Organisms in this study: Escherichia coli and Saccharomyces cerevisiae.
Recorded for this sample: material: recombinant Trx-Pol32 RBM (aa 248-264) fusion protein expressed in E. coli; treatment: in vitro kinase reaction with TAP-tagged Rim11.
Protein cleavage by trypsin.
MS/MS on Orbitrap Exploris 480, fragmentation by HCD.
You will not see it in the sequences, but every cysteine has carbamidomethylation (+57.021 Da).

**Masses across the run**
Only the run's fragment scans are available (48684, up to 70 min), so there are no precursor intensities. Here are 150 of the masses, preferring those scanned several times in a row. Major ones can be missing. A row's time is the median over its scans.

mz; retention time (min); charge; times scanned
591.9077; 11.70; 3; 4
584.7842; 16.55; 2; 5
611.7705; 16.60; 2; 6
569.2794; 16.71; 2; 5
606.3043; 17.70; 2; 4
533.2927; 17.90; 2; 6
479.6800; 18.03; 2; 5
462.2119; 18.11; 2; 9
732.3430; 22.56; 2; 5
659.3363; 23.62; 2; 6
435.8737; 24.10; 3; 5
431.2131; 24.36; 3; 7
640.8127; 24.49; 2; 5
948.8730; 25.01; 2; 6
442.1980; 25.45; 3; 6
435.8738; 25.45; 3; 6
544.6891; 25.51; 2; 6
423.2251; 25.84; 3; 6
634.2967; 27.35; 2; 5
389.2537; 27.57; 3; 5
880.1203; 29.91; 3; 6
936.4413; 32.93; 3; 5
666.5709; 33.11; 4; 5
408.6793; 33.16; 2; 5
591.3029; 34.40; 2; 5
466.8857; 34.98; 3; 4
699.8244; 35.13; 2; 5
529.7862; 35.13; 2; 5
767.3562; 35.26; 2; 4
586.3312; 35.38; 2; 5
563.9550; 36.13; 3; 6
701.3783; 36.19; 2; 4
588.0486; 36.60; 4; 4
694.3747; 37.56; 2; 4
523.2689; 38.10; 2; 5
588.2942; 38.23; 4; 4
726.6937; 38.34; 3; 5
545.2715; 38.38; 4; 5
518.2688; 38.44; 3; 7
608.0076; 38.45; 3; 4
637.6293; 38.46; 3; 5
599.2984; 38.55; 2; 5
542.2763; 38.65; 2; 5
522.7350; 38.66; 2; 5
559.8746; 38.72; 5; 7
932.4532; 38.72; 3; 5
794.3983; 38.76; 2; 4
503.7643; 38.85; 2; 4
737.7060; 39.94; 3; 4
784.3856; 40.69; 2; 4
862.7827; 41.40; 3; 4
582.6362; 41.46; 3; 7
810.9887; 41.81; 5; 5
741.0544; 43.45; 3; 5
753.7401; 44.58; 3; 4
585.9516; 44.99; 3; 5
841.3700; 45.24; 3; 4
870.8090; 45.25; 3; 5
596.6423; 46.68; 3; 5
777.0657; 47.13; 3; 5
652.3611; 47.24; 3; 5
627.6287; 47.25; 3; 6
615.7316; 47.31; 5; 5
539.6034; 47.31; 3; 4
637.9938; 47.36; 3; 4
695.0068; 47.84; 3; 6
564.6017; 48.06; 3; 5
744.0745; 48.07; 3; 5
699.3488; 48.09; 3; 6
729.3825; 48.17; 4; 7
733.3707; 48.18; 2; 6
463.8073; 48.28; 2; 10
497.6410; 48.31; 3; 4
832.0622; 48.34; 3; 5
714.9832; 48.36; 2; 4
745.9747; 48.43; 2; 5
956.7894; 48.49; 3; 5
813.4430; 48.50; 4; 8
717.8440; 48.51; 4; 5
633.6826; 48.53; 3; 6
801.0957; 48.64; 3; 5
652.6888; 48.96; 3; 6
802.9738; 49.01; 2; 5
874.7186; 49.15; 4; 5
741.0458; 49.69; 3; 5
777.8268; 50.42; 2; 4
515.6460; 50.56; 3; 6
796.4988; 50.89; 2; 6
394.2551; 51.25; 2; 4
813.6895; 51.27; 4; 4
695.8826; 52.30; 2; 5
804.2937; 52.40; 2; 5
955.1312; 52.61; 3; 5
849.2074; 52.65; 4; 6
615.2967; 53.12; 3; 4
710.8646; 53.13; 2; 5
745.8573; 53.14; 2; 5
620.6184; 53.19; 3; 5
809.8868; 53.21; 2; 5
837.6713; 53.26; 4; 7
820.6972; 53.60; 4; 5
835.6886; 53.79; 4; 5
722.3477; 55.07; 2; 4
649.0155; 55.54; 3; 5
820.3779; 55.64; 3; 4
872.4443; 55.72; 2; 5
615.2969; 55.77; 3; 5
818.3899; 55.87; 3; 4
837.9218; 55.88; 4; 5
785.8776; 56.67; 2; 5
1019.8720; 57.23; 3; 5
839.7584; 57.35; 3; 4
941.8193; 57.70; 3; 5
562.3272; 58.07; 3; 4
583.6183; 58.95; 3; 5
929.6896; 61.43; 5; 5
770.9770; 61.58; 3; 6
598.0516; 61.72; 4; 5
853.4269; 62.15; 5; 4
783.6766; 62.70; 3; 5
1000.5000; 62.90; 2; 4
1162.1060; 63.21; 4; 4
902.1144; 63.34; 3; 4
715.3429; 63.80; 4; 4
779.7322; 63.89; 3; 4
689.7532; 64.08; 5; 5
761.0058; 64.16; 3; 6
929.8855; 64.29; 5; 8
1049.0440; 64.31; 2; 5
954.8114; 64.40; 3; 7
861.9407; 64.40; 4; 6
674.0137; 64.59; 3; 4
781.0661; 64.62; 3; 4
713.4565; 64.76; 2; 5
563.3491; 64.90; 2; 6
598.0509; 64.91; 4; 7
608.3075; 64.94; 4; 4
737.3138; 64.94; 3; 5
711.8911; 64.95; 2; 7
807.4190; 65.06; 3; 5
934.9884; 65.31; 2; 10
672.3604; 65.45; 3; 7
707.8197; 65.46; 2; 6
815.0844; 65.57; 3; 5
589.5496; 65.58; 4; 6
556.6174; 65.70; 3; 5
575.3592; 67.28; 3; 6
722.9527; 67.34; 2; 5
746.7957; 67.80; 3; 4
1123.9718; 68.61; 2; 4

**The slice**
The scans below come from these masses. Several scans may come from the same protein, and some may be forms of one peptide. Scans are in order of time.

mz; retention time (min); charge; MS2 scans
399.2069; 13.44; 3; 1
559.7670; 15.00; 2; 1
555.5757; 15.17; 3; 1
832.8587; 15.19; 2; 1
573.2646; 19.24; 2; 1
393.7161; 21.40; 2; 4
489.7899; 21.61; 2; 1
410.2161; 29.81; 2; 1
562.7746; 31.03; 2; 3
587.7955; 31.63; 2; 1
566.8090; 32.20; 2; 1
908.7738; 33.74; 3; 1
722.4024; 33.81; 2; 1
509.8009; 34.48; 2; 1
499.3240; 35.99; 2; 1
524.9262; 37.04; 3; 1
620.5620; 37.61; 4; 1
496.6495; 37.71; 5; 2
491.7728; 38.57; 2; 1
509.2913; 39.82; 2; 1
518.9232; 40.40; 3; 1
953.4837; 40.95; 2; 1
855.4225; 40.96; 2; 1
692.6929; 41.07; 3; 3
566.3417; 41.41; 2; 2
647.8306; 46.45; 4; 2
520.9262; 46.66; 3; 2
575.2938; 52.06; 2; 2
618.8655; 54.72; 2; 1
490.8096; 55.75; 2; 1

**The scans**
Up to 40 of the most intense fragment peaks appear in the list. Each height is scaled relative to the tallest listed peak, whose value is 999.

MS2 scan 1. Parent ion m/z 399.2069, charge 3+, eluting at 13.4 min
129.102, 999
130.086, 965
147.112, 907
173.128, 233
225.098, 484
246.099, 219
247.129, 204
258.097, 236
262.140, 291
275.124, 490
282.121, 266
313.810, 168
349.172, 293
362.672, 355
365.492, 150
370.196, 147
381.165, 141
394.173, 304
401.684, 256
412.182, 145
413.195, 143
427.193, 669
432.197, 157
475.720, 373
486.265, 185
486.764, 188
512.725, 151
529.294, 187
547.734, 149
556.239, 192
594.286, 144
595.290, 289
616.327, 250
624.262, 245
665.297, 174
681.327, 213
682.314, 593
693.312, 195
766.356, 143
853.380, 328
Assigned peaks: 147.112: y1 +K; 486.265: y8++; 370.196: y9+++ +H; 225.098: b2 +SH; 362.672: b6++; 853.380: b7 +E; 427.193: b7++; 475.720: b8++ +P; 129.102: y1-H2O; 130.086: y1-NH3; 486.764: y8++ isotope
Best candidate: SHIRDDEPVK
Estimated confidence: moderate, 80%
Close rivals: none close
Source protein: Blue light- and temperature-regulated antirepressor BluF (bluF, P75990), if the peptide is right

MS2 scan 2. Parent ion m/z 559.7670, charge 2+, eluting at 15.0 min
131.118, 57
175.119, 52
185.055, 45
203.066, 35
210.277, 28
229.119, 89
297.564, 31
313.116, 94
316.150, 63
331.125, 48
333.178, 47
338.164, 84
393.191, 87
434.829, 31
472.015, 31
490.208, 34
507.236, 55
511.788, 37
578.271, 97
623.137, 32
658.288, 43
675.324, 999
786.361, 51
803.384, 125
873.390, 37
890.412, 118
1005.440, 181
Assigned peaks: 175.119: y1 +R; 507.236: y4 +CTA; 578.271: y5 +A; 675.324: y6 +P; 338.164: y6++; 803.384: y7 +Q; 890.412: y8 +S; 1005.440: y9 +N[Deamidated]; 229.119: b2 +LN[Deamidated]; 316.150: b3 +S; 490.208: y4-NH3; 658.288: y6-NH3; 786.361: y7-NH3; 393.191: y7-H2O++; 185.055: internal N[Deamidated]S-H2O; 203.066: internal N[Deamidated]S; 313.116: internal N[Deamidated]SQ-H2O; 331.125: internal N[Deamidated]SQ
Best candidate: LN[Deamidated]SQPACTAR
Estimated confidence: very high, 99%
Close rivals: none close
Source protein: Bifunctional polymyxin resistance protein ArnA (arnA, P77398)

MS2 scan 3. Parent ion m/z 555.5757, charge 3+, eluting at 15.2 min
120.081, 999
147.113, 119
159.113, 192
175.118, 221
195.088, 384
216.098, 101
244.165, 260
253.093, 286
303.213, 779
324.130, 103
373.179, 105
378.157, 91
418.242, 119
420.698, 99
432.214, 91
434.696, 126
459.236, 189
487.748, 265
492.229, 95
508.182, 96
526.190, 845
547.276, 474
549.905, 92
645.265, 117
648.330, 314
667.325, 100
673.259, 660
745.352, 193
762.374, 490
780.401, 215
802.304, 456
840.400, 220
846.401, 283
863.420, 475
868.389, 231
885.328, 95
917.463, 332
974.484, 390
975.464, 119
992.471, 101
Assigned peaks: 175.118: y1 +R; 303.213: y2 +K; 418.242: y3 +D; 547.276: y4 +E; 648.330: y5 +T; 762.374: y6 +N; 863.420: y7 +T; 432.214: y7++; 992.471: y8 +E; 253.093: b2 +HD; 324.130: b3 +A; 526.190: b5 +SD; 673.259: b6 +F; 802.304: b7 +E; 745.352: y6-NH3; 373.179: y6-NH3++; 846.401: y7-NH3; 508.182: b5-H2O; 885.328: b8-H2O; 645.265: a6; 549.905: precursor-NH3+++; 216.098: internal TN; 120.081: imm. F
Best candidate: HDASDFETNTEDKR
Estimated confidence: very high, 99%
Close rivals: none close
Source protein: Disulfide-bond oxidoreductase YghU (yghU, Q46845)

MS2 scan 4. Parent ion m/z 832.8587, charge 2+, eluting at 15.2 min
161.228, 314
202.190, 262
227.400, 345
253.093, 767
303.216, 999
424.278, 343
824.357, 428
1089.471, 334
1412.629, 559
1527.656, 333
Assigned peaks: 303.216: y2 +KR; 1412.629: y12; 1527.656: y13 +D; 253.093: b2 +HD; 824.357: precursor-NH3++
Best candidate: HDASDFETNTEDKR
Estimated confidence: low, 60%
Close rivals: none close
Source protein: Disulfide-bond oxidoreductase YghU (yghU, Q46845), if the peptide is right

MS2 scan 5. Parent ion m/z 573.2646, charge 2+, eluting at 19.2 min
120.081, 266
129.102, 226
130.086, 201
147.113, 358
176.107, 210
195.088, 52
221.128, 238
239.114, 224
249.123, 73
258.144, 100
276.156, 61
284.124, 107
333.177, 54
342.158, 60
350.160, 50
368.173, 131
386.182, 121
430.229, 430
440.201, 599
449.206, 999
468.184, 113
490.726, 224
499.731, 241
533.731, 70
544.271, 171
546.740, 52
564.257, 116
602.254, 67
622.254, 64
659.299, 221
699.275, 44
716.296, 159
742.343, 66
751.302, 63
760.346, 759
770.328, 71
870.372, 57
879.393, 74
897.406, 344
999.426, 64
Assigned peaks: 147.113: y1 +K; 276.156: y2 +E; 333.177: y3 +G; 430.229: y4 +P; 544.271: y5 +N; 659.299: y6 +D; 760.346: y7 +T; 897.406: y8 +H; 449.206: y8++; 499.731: y9++ +T; 249.123: b2 +FT; 386.182: b3 +H; 602.254: b5 +TD; 716.296: b6 +N; 870.372: b8 +PG; 129.102: y1-H2O; 130.086: y1-NH3; 258.144: y2-H2O; 742.343: y7-H2O; 879.393: y8-H2O; 440.201: y8-H2O++; 490.726: y9-H2O++; 368.173: b3-H2O; 699.275: b6-NH3; 221.128: a2; 564.257: precursor-H2O++; 239.114: internal TH; 284.124: internal PGE; 468.184: internal HTDN; 120.081: imm. F
Best candidate: FTHTDNPGEK
Estimated confidence: very high, 99%
Close rivals: none close
Source protein: Bifunctional polymyxin resistance protein ArnA (arnA, P77398)

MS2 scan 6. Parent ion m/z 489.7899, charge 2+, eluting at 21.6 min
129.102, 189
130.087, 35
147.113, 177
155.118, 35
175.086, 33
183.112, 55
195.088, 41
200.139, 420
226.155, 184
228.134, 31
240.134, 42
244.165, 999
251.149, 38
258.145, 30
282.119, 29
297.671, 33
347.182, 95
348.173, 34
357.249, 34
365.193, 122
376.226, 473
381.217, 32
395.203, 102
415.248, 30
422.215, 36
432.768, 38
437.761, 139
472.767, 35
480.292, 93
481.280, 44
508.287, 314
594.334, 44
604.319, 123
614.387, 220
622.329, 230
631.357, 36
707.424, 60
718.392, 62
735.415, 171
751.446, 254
Assigned peaks: 147.113: y1 +K; 244.165: y2 +P; 357.249: y3 +L; 614.387: y6 +GSL; 751.446: y7 +H; 376.226: y7++; 432.768: y8++ +L; 228.134: b2 +NL; 365.193: b3 +H; 422.215: b4 +G; 622.329: b6 +SL; 735.415: b7 +L; 129.102: y1-H2O; 130.087: y1-NH3; 226.155: y2-H2O; 347.182: b3-H2O; 604.319: b6-H2O; 718.392: b7-NH3; 200.139: a2; 594.334: a6; 707.424: a7; 481.280: precursor-NH3++; 195.088: internal HG; 240.134: internal GSL-H2O; 251.149: internal LH; 258.145: internal GSL; 282.119: internal HGS; 395.203: internal LHGS
Best candidate: NLHGSLLPK
Estimated confidence: very high, 99%
Close rivals: none close
Source protein: Bifunctional polymyxin resistance protein ArnA (arnA, P77398)

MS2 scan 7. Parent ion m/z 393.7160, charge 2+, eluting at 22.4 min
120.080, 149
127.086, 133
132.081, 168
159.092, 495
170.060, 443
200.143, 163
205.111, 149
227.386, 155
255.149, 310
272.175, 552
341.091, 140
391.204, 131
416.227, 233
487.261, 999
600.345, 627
Assigned peaks: 272.175: y2 +PR; 416.227: y4 +SG; 487.261: y5 +A; 600.345: y6 +L; 255.149: y2-NH3; 159.092: imm. W
Best candidate: WLASGPR
Estimated confidence: very high, 99%
Close rivals: none close
Source protein: Fumarate hydratase class II (fumC, Q8X769)

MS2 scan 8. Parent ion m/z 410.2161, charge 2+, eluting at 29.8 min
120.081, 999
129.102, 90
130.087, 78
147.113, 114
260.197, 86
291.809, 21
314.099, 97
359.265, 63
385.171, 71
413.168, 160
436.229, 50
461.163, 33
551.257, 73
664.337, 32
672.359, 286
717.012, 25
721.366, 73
Assigned peaks: nothing assigned
Best candidate: no reliable match

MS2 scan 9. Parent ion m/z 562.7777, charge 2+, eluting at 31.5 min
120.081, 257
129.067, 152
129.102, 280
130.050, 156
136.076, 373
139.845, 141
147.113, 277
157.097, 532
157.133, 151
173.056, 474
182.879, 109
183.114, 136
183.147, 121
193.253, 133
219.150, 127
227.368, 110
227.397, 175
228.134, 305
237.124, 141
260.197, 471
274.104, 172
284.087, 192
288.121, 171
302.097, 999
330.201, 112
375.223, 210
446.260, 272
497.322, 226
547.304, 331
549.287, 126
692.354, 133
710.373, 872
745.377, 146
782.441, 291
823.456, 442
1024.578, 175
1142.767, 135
Assigned peaks: 147.113: y1 +K; 260.197: y2 +L; 375.223: y3 +D; 446.260: y4 +A; 547.304: y5 +T; 710.373: y6 +Y; 823.456: y7 +I; 173.056: b2 +DG; 302.097: b3 +E; 129.102: y1-H2O; 692.354: y6-H2O; 284.087: b3-H2O; 274.104: a3; 288.121: internal TAD; 136.076: imm. Y
Best candidate: DGEIYTADLK
Estimated confidence: very high, 99%
Close rivals: none close
Source protein: Blue light- and temperature-regulated antirepressor BluF (bluF, P75990)

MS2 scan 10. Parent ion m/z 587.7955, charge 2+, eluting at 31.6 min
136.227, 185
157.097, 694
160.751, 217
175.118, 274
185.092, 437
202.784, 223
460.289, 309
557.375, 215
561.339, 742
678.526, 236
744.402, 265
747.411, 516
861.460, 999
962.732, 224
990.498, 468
Assigned peaks: 175.118: y1 +R; 460.289: y4 +TAL; 561.339: y5 +T; 747.411: y6 +W; 861.460: y7 +N; 990.498: y8 +E; 185.092: b2 +SP; 157.097: a2
Best candidate: SPENWTTALR
Estimated confidence: very high, 99%
Close rivals: none close
Source protein: Probable 9-O-acetyl-N-acetylneuraminic acid deacetylase (nanS, P39370)

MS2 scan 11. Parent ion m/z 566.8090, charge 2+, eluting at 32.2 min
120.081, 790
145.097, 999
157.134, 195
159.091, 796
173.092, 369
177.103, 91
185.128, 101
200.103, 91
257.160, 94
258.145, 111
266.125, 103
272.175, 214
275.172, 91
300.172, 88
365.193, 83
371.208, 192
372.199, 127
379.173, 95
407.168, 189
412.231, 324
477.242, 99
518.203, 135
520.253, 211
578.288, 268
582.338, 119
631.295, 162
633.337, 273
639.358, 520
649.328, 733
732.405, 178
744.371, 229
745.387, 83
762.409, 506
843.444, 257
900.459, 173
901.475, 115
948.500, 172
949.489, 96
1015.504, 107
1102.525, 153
Assigned peaks: 477.242: y4; 578.288: y5 +T; 649.328: y6 +A; 762.409: y7 +L; 948.500: y8 +W; 185.128: b2 +AL; 371.208: b3 +W; 372.199: y3-H2O; 745.387: y7-NH3; 157.134: a2; 159.091: imm. W
Best candidate: ALWLATSQSR
Estimated confidence: very high, 99%
Close rivals: none close
Source protein: Uncharacterized protein YncE (yncE, Q8X9X2)

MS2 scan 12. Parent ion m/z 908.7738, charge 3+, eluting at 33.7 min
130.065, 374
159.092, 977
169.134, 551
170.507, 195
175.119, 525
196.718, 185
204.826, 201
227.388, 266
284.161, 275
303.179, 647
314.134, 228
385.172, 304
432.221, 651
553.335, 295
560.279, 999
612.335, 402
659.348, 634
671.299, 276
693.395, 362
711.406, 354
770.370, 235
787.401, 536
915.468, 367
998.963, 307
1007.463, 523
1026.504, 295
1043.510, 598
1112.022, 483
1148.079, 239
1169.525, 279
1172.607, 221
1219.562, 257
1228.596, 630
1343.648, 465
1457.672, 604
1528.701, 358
Assigned peaks: 175.119: y1 +R; 303.179: y2 +Q; 432.221: y3 +E; 560.279: y4 +Q; 659.348: y5 +V; 787.401: y6 +Q; 915.468: y7 +Q; 1043.510: y8 +Q; 1228.596: y10 +GQ; 1343.648: y11 +N[Deamidated]; 1457.672: y12 +N; 1528.701: y13 +A; 1007.463: y18++; 612.335: b7; 711.406: b8 +V; 770.370: y6-NH3; 1026.504: y8-NH3; 998.963: y18-NH3++; 693.395: b8-H2O; 284.161: internal SPV; 314.134: internal PSE; 385.172: internal PSEA; 553.335: internal PVSLGV
Best candidate: ASPVSLGVPSEATANN[Deamidated]GQQQQVQEQR
Estimated confidence: high, 95%
Close rivals: none close
Source protein: Anti-sigma-E factor RseA (rseA, P0AFX7)

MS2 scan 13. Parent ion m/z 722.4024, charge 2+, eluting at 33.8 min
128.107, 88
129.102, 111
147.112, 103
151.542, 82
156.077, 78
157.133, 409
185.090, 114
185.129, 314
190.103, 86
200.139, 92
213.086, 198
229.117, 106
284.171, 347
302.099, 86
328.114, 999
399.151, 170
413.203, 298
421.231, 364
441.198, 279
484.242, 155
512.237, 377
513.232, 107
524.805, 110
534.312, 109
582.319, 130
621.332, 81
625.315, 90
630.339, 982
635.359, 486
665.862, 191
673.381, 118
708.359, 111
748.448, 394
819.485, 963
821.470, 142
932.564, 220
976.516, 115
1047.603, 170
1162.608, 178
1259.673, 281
Assigned peaks: 147.112: y1 +K; 284.171: y2 +H; 421.231: y3 +H; 534.312: y4 +L; 635.359: y5 +T; 748.448: y6 +I; 819.485: y7 +A; 932.564: y8 +I; 1047.603: y9 +D; 1162.608: y10 +D; 1259.673: y11 +P; 630.339: y11++; 665.862: y12++ +A; 185.129: b2 +IA; 512.237: b5 +PDD; 625.315: b6 +I; 129.102: y1-H2O; 621.332: y11-H2O++; 157.133: a2; 484.242: a5; 185.090: internal PD-CO; 213.086: internal PD; 229.117: internal DI; 328.114: internal PDD; 399.151: internal APDD; 441.198: internal PDDI
Best candidate: IAPDDIAITLHHK
Estimated confidence: very high, 99%
Close rivals: none close
Source protein: Bifunctional polymyxin resistance protein ArnA (arnA, P77398)

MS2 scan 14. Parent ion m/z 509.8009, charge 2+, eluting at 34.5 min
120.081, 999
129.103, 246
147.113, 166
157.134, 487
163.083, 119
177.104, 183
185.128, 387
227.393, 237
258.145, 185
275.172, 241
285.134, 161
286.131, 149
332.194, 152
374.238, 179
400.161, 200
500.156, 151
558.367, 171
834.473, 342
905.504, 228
Assigned peaks: 147.113: y1 +K; 275.172: y2 +Q; 374.238: y3 +V; 558.367: y5 +AI; 834.473: y7 +FE; 905.504: y8 +A; 185.128: b2 +IA; 332.194: b3 +F; 129.103: y1-H2O; 258.145: y2-NH3; 157.134: a2; 120.081: imm. F
Best candidate: IAFEAIVQK
Estimated confidence: very high, 99%
Close rivals: none close
Source protein: Blue light- and temperature-regulated antirepressor BluF (bluF, P75990)

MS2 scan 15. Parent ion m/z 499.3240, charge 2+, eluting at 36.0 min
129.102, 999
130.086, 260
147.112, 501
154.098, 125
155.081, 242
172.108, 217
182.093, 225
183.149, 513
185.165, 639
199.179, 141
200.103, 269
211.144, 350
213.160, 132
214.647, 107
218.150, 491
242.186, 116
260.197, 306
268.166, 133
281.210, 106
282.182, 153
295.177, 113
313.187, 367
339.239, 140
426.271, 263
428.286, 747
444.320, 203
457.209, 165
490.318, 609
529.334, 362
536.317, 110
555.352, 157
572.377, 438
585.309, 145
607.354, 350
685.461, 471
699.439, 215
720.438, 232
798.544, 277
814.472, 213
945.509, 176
Assigned peaks: 147.112: y1 +K; 260.197: y2 +I; 444.320: y4 +AI; 572.377: y5 +Q; 685.461: y6 +I; 798.544: y7 +I; 200.103: b2 +QA; 313.187: b3 +I; 426.271: b4 +I; 129.102: y1-H2O; 130.086: y1-NH3; 242.186: y2-H2O; 555.352: y5-NH3; 182.093: b2-H2O; 295.177: b3-H2O; 536.317: b5-H2O; 607.354: b6-H2O; 720.438: b7-H2O; 172.108: a2; 490.318: precursor-H2O++
Best candidate: QAIIQAIIK
Estimated confidence: very high, 99%
Close rivals: none close
Source protein: Blue light- and temperature-regulated antirepressor BluF (bluF, P75990)
Probable second peptide in the scan: VIKPIMDGLTPIAK [z=3] - 213.160: b2; 218.150: y2; 428.286: y4; 529.334: y5; 699.439: y7; 814.472: y8; 945.509: y9

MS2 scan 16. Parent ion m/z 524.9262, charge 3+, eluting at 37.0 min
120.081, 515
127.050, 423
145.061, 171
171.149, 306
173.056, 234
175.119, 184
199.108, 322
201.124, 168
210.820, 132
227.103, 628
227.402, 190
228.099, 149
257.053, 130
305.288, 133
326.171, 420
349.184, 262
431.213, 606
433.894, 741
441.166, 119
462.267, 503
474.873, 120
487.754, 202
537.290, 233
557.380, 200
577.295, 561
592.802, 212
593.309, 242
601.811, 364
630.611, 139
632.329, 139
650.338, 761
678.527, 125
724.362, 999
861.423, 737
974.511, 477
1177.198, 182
Assigned peaks: 175.119: y1 +R; 349.184: y3 +SS; 462.267: y4 +I; 577.295: y5 +D; 724.362: y6 +F; 861.423: y7 +H; 431.213: y7++; 974.511: y8 +L; 487.754: y8++; 537.290: y9++ +V; 601.811: y10++ +E; 650.338: y11++ +P; 433.894: y11+++; 173.056: b2 +GD; 592.802: y10-H2O++; 145.061: a2; 199.108: internal TP; 201.124: internal IS; 227.103: internal PE; 326.171: internal PEV; 120.081: imm. F; 593.309: y10-H2O++ isotope
Best candidate: GDTPEVLHFDISSR
Estimated confidence: very high, 99%
Close rivals: none close
Source protein: Anti-sigma-E factor RseA (rseA, P0AFX7)

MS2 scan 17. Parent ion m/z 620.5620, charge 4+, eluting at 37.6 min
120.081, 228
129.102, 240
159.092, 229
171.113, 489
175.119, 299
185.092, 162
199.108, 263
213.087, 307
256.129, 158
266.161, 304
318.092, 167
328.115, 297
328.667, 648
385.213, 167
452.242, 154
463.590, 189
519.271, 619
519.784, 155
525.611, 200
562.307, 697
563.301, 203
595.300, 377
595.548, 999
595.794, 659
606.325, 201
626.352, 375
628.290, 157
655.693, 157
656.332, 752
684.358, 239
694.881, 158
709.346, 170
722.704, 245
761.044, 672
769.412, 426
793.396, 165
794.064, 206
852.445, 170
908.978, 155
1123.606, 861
Assigned peaks: 175.119: y1 +R; 519.271: y4 +NMV; 656.332: y5 +H; 328.667: y5++; 769.412: y6 +L; 385.213: y6++; 1123.606: y10; 562.307: y10++; 626.352: y11++ +K; 694.881: y12++ +H; 463.590: y12+++; 525.611: y13+++ +W; 852.445: y14++ +E; 908.978: y15++ +L; 606.325: y15+++; 684.358: y17+++ +SF; 722.704: y18+++ +D; 761.044: y19+++ +D; 793.396: y20+++ +P; 595.300: y20++++; 199.108: b2 +TP; 171.113: a2; 185.092: internal PD-CO; 213.087: internal PD; 256.129: internal PAS; 266.161: internal HK; 318.092: internal DDS; 328.115: internal PDD; 452.242: internal WHK; 120.081: imm. F; 159.092: imm. W; 595.548: y20++++ isotope; 595.794: y20++++ 2nd isotope
Best candidate: TPDDSFLEWHKPASVLHNMVR
Estimated confidence: very high, 99%
Close rivals: none close
Source protein: Bifunctional polymyxin resistance protein ArnA (arnA, P77398)

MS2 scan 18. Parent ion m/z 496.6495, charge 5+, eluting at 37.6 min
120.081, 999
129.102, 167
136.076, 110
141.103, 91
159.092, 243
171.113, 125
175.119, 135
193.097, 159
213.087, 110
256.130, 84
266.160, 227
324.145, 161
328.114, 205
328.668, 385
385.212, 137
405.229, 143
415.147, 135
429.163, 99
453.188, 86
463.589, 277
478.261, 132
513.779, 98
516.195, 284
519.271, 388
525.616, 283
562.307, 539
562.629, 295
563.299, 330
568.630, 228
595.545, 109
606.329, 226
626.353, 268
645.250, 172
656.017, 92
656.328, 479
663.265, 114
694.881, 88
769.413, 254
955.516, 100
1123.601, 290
Same neutral mass as scan 17, in a different charge state and at about the same time. Recurring here: scan 17's y6++, y10, y10++, y11++, y12++, y12+++, y13+++ and y15+++.
Assigned peaks: 175.119: y1 +R; 405.229: y3 +MV; 519.271: y4 +N; 656.328: y5 +H; 328.668: y5++; 769.413: y6 +L; 385.212: y6++; 955.516: y8 +SV; 478.261: y8++; 513.779: y9++ +A; 1123.601: y10 +P; 562.307: y10++; 626.353: y11++ +K; 694.881: y12++ +H; 463.589: y12+++; 525.616: y13+++ +W; 568.630: y14+++ +E; 606.329: y15+++ +L; 429.163: b4; 516.195: b5 +S; 663.265: b6 +F; 645.250: b6-H2O; 171.113: a2; 213.087: internal PD; 256.130: internal PAS; 266.160: internal HK; 324.145: internal WH; 328.114: internal PDD; 415.147: internal PDDS; 453.188: internal EWH; 120.081: imm. F; 159.092: imm. W
Best candidate: TPDDSFLEWHKPASVLHNMVR
Estimated confidence: very high, 99%
Close rivals: none close
Source protein: Bifunctional polymyxin resistance protein ArnA (arnA, P77398)

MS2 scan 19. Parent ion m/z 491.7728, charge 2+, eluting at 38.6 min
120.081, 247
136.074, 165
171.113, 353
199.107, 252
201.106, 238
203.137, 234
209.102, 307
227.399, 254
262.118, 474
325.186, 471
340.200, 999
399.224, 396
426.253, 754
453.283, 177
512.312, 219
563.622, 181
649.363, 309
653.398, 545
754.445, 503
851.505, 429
Assigned peaks: 203.137: y2 +AL; 340.200: y3 +H; 453.283: y4 +I; 653.398: y6 +SL; 754.445: y7 +T; 851.505: y8 +P; 426.253: y8++; 201.106: a2; 171.113: internal PT-CO; 199.107: internal PT; 209.102: internal HA; 399.224: internal PTSL; 649.363: internal PTSLIH
Best candidate: MPTSLIHAL
Estimated confidence: very high, 99%
Close rivals: none close
Source protein: Fumarate hydratase class II (fumC, Q8X769)

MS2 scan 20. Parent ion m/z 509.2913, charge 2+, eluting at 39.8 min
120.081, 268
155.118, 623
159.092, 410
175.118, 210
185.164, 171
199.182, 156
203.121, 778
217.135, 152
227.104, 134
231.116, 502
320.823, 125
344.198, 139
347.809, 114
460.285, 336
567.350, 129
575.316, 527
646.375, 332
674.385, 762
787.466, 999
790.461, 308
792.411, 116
Assigned peaks: 175.118: y1 +R; 460.285: y4 +ALT; 575.316: y5 +D; 674.385: y6 +V; 787.466: y7 +L; 231.116: b2 +VM; 344.198: b3 +L; 203.121: a2
Best candidate: VMLVDALTR
Estimated confidence: very high, 99%
Close rivals: none close
Source protein: Penicillin-binding protein 1B (mrcB, P02919)

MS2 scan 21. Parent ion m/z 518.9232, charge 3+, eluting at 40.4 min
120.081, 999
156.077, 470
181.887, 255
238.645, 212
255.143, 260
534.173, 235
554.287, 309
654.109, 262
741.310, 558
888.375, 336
Assigned peaks: 156.077: y1 +H; 255.143: y2 +V; 554.287: y5 +GIE; 741.310: b6; 888.375: b7 +F; 120.081: imm. F
Best candidate: DRPEQDFLGIEVH
Estimated confidence: high, 90%
Close rivals: none close
Source protein: tRNA (guanine-N(7)-)-methyltransferase (trmB, P0A8I6)

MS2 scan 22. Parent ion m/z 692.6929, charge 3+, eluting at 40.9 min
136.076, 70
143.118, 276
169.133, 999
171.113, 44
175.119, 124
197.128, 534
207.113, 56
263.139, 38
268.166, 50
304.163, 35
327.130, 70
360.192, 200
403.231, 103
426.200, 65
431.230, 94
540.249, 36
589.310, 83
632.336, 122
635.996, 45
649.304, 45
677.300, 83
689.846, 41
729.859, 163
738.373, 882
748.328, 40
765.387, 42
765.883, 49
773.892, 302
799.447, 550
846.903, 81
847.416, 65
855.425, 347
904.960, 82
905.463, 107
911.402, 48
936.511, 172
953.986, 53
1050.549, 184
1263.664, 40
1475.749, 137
Assigned peaks: 175.119: y1 +R; 304.163: y2 +E; 403.231: y3 +V; 589.310: y4 +W; 799.447: y6 +PL; 936.511: y7 +H; 1050.549: y8 +N; 1263.664: y10 +NV; 632.336: y10++; 689.846: y11++ +D; 1475.749: y12 +P; 738.373: y12++; 773.892: y13++ +A; 855.425: y14++ +Y; 904.960: y15++ +V; 635.996: y16+++ +P; 171.113: b2 +GI; 268.166: b3 +P; 729.859: y12-NH3++; 765.387: y13-NH3++; 143.118: a2; 169.133: internal PV-CO; 197.128: internal PV; 263.139: internal VY; 327.130: internal PDN; 360.192: internal PVY; 426.200: internal PDNV; 431.230: internal PVYA; 677.300: internal PDNVNH; 136.076: imm. Y; 765.883: y13-NH3++ isotope; 905.463: y15++ isotope
Best candidate: GIPVYAPDNVNHPLWVER
Estimated confidence: very high, 99%
Close rivals: none close
Source protein: Bifunctional polymyxin resistance protein ArnA (arnA, P77398)

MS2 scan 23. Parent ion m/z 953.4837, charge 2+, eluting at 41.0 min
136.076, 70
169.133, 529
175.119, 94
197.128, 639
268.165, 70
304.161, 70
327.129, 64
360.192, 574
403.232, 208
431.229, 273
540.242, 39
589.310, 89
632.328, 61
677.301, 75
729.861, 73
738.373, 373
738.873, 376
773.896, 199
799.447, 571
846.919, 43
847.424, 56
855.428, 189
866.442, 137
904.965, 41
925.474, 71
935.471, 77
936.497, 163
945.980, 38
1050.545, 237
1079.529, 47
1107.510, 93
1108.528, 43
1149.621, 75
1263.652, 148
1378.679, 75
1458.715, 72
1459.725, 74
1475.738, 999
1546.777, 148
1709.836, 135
Against scan 22, this peptide measures about 170.10 Da lighter. Recurring here: that scan's y8, y10, y10++, y12, y12++, y13++, y14++ and y15++.
Assigned peaks: 175.119: y1 +R; 304.161: y2 +E; 403.232: y3 +V; 589.310: y4 +W; 799.447: y6 +PL; 936.497: y7 +H; 1050.545: y8 +N; 1149.621: y9 +V; 1263.652: y10 +N; 632.328: y10++; 1378.679: y11 +D; 1475.738: y12 +P; 738.373: y12++; 1546.777: y13 +A; 773.896: y13++; 1709.836: y14 +Y; 855.428: y14++; 904.965: y15++ +V; 197.128: b2 +PV; 360.192: b3 +Y; 431.229: b4 +A; 1107.510: b10; 866.442: b15++; 1458.715: y12-NH3; 729.861: y12-NH3++; 846.919: y14-NH3++; 169.133: a2; 1079.529: a10; 327.129: internal PDN; 540.242: internal PDNVN; 677.301: internal PDNVNH; 136.076: imm. Y; 738.873: y12++ isotope; 847.424: y14-NH3++ isotope; 1459.725: y12-NH3 isotope
Best candidate: PVYAPDNVNHPLWVER
Estimated confidence: very high, 99%
Close rivals: none close
Source protein: Bifunctional polymyxin resistance protein ArnA (arnA, P77398)

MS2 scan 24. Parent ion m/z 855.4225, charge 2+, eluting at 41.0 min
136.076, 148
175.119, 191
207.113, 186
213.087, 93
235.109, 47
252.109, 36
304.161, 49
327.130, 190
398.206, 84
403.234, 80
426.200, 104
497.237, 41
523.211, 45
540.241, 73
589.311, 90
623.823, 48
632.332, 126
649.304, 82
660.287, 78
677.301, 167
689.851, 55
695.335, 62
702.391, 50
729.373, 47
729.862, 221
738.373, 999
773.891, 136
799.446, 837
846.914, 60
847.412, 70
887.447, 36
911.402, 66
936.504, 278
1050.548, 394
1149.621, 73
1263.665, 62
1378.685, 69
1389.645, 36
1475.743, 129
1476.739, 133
Against scan 23, this peptide measures about 196.12 Da lighter. The peaks in common include scan 23's y8, y9, y10, y10++, y11, y12, y12++ and y13++. Moved by the same mass: that scan's b4 to 235.109 (b2 here), b10 to 911.402 (b8 here).
Assigned peaks: 175.119: y1 +R; 304.161: y2 +E; 403.234: y3 +V; 589.311: y4 +W; 702.391: y5 +L; 799.446: y6 +P; 936.504: y7 +H; 1050.548: y8 +N; 1149.621: y9 +V; 1263.665: y10 +N; 632.332: y10++; 1378.685: y11 +D; 689.851: y11++; 1475.743: y12 +P; 738.373: y12++; 773.891: y13++ +A; 235.109: b2 +YA; 911.402: b8; 623.823: y10-NH3++; 729.373: y12-H2O++; 729.862: y12-NH3++; 1389.645: b12-NH3; 695.335: b12-NH3++; 207.113: a2; 846.914: precursor-NH3++; 213.087: internal PD; 252.109: internal NH; 327.130: internal PDN; 426.200: internal PDNV; 540.241: internal PDNVN; 677.301: internal PDNVNH; 136.076: imm. Y; 847.412: precursor-NH3++ isotope; 1476.739: y12 isotope
Best candidate: YAPDNVNHPLWVER
Estimated confidence: very high, 99%
Close rivals: none close
Source protein: Bifunctional polymyxin resistance protein ArnA (arnA, P77398)

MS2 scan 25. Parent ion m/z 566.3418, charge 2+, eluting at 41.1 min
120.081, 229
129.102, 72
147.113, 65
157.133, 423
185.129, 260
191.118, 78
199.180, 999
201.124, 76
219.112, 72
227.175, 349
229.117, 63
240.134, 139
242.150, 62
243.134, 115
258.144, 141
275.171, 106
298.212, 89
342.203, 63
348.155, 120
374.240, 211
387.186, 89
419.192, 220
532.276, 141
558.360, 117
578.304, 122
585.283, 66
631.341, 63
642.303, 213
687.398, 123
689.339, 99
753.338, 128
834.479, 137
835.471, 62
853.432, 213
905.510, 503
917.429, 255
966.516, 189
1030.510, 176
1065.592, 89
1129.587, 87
Compared with scan 14, this peptide measures about 113.08 Da heavier. Recurring here: scan 14's y1, y2, y3, y5, y7 and y8. Moved by the same mass: that scan's b2 to 298.212 (b3 here).
Assigned peaks: 147.113: y1 +K; 275.171: y2 +Q; 374.240: y3 +V; 558.360: y5 +AI; 687.398: y6 +E; 834.479: y7 +F; 905.510: y8 +A; 227.175: b2 +II; 298.212: b3 +A; 129.102: y1-H2O; 258.144: y2-NH3; 199.180: a2; 157.133: internal IA-CO; 185.129: internal IA; 191.118: internal AF-CO; 219.112: internal AF; 348.155: internal AFE; 419.192: internal AFEA; 120.081: imm. F
Best candidate: IIAFEAIVQK
Estimated confidence: very high, 99%
Close rivals: none close
Source protein: Blue light- and temperature-regulated antirepressor BluF (bluF, P75990)

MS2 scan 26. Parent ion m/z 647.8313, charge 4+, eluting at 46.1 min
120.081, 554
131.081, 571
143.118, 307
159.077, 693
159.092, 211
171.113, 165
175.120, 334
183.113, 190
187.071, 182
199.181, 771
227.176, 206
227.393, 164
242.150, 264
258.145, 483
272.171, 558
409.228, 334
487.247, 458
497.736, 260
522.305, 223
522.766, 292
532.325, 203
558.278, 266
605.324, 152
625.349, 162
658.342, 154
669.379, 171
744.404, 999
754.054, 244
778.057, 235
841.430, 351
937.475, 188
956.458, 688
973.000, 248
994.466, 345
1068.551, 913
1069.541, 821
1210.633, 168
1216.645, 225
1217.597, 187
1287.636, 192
Assigned peaks: 175.120: y1 +R; 272.171: y2 +P; 409.228: y3 +H; 522.305: y4 +L; 669.379: y5 +F; 841.430: y7 +GD; 956.458: y8 +D; 1069.541: y9 +L; 1287.636: y11 +AF; 937.475: y16++; 973.000: y17++ +A; 754.054: y20+++ +SEV; 159.077: b2 +SA; 258.145: b3 +V; 131.081: a2; 143.118: internal AV-CO; 171.113: internal AV; 242.150: internal QL; 120.081: imm. F
Best candidate: SAVASEVAHQLHAAFLDGDFLHPR
Estimated confidence: very high, 99%
Close rivals: none close
Source protein: Thermoresistant gluconokinase (gntK, P46859)

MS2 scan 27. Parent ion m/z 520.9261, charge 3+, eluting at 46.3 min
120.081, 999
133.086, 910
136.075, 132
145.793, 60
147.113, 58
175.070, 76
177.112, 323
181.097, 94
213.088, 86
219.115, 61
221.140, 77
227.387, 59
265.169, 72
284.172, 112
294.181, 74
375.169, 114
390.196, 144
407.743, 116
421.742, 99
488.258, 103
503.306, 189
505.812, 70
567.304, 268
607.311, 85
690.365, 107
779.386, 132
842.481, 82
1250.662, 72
Assigned peaks: 147.113: y1 +K; 284.172: y2 +H; 567.304: y4 +PW; 779.386: y6 +PD; 390.196: y6++; 375.169: b3 +M[Oxidation]VQ; 488.258: b4 +L; 219.115: a2; 213.088: internal PD; 120.081: imm. F
Best candidate: M[Oxidation]VQLFFPDPWHK
Estimated confidence: very high, 99%
Close rivals: none close
Source protein: tRNA (guanine-N(7)-)-methyltransferase (trmB, P0A8I6)

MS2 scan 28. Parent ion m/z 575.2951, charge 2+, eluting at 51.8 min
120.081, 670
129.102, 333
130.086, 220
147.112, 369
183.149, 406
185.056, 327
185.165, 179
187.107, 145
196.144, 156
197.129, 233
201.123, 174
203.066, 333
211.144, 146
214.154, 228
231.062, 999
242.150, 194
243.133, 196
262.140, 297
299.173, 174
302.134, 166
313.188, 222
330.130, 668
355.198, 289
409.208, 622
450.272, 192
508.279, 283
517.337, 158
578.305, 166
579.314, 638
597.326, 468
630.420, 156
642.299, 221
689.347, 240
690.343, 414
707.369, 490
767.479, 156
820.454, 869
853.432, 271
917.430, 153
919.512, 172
Assigned peaks: 147.112: y1 +K; 262.140: y2 +D; 409.208: y3 +F; 508.279: y4 +V; 579.314: y5 +A; 707.369: y6 +Q; 820.454: y7 +L; 919.512: y8 +V; 231.062: b2 +DD; 330.130: b3 +V; 642.299: b6 +LQA; 129.102: y1-H2O; 130.086: y1-NH3; 690.343: y6-NH3; 203.066: a2; 302.134: a3; 214.154: internal LQ-CO; 242.150: internal LQ; 299.173: internal QAV; 313.188: internal LQA; 120.081: imm. F
Best candidate: DDVLQAVFDK
Estimated confidence: very high, 99%
Close rivals: none close
Source protein: Blue light- and temperature-regulated antirepressor BluF (bluF, P75990)

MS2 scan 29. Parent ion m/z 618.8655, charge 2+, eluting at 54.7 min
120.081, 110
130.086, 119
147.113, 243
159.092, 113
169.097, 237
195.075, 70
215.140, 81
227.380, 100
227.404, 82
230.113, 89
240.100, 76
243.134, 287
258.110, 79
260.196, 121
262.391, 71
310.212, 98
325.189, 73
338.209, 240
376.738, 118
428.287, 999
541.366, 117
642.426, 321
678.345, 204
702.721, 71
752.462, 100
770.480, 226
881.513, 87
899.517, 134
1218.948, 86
Assigned peaks: 147.113: y1 +K; 260.196: y2 +I; 428.287: y4 +PA; 541.366: y5 +L; 642.426: y6 +T; 770.480: y7 +Q; 899.517: y8 +E; 338.209: b3 +[Gln->pyro-Glu]-QLL; 130.086: y1-NH3; 752.462: y7-H2O; 376.738: y7-H2O++; 881.513: y8-H2O; 678.345: b6-H2O; 310.212: a3; 169.097: internal PA; 215.140: internal TL; 230.113: internal QT; 240.100: internal EQ-H2O; 243.134: internal LE; 258.110: internal EQ
Best candidate: [Gln->pyro-Glu]-QLLEQTLPAIK
Estimated confidence: very high, 99%
Close rivals: none close
Source protein: Bifunctional polymyxin resistance protein ArnA (arnA, P77398)

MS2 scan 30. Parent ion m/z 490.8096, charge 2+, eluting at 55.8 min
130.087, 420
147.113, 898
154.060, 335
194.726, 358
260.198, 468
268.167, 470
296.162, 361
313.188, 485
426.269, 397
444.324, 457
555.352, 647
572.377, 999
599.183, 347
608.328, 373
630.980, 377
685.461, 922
Against scan 15, this peptide measures about 17.03 Da lighter. Recurring here: that scan's y1, y2, y4, y5 and y6. Moved by the same mass: that scan's b3 to 296.162.
Assigned peaks: 147.113: y1 +K; 260.198: y2 +I; 444.324: y4 +AI; 572.377: y5 +Q; 685.461: y6 +I; 296.162: b3 +[Gln->pyro-Glu]-QAI; 130.087: y1-NH3; 555.352: y5-NH3; 268.167: a3; 313.188: internal IQA
Best candidate: [Gln->pyro-Glu]-QAIIQAIIK
Estimated confidence: very high, 99%
Close rivals: none close
Source protein: Blue light- and temperature-regulated antirepressor BluF (bluF, P75990)

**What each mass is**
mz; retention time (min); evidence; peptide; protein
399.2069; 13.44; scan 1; SHIRDDEPVK (uncertain); bluF, if the peptide is right
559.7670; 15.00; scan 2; LN[Deamidated]SQPACTAR; arnA
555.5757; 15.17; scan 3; HDASDFETNTEDKR; yghU
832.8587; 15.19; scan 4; HDASDFETNTEDKR (uncertain); yghU, if the peptide is right
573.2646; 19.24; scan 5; FTHTDNPGEK; arnA
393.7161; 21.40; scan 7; WLASGPR; fumC
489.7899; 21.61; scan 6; NLHGSLLPK; arnA
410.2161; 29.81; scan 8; no label; -
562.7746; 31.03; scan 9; DGEIYTADLK; bluF
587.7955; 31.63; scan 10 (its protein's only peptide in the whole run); SPENWTTALR; nanS (rests on one peptide)
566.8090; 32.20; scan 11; ALWLATSQSR; yncE
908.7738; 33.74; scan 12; ASPVSLGVPSEATANN[Deamidated]GQQQQVQEQR; rseA
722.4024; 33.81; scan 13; IAPDDIAITLHHK; arnA
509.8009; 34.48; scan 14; IAFEAIVQK; bluF
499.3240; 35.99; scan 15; QAIIQAIIK; bluF
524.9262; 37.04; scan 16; GDTPEVLHFDISSR; rseA
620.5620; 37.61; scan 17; TPDDSFLEWHKPASVLHNMVR; arnA
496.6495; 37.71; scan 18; TPDDSFLEWHKPASVLHNMVR; arnA
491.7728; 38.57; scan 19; MPTSLIHAL; fumC
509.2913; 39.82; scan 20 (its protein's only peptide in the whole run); VMLVDALTR; mrcB (rests on one peptide)
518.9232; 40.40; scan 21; DRPEQDFLGIEVH; trmB
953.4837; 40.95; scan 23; PVYAPDNVNHPLWVER; arnA
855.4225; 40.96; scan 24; YAPDNVNHPLWVER; arnA
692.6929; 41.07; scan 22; GIPVYAPDNVNHPLWVER; arnA
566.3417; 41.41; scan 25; IIAFEAIVQK; bluF
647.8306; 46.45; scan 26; SAVASEVAHQLHAAFLDGDFLHPR; gntK
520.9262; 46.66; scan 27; M[Oxidation]VQLFFPDPWHK; trmB
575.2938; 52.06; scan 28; DDVLQAVFDK; bluF
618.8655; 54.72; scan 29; [Gln->pyro-Glu]-QLLEQTLPAIK; arnA
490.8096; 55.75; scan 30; [Gln->pyro-Glu]-QAIIQAIIK; bluF

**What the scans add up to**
- Scans 2, 5, 6, 13, 17, 18, 22, 23, 24 and 29: 9 peptides of Bifunctional polymyxin resistance protein ArnA (arnA, P77398). These scans cover residues 30-39, 53-70, 102-110, 152-164, 171-181, 202-222 and 304-313 of its 660 residues.
- Scans 7 and 19: 2 peptides of Fumarate hydratase class II (fumC, Q8X769). These scans cover residues 40-48 and 297-303 of its 467 residues.
- Scans 9, 14, 15, 25, 28 and 30: 5 peptides of Blue light- and temperature-regulated antirepressor BluF (bluF, P75990). These scans cover residues 103-112, 187-196, 211-220 and 342-350 of its 403 residues. Scan 1 may belong here too.
- Scans 12 and 16: 2 peptides of Anti-sigma-E factor RseA (rseA, P0AFX7). These scans cover residues 45-58 and 145-170 of its 216 residues.
- Scans 21 and 27: 2 peptides of tRNA (guanine-N(7)-)-methyltransferase (trmB, P0A8I6). These scans cover residues 84-96 and 137-148 of its 239 residues.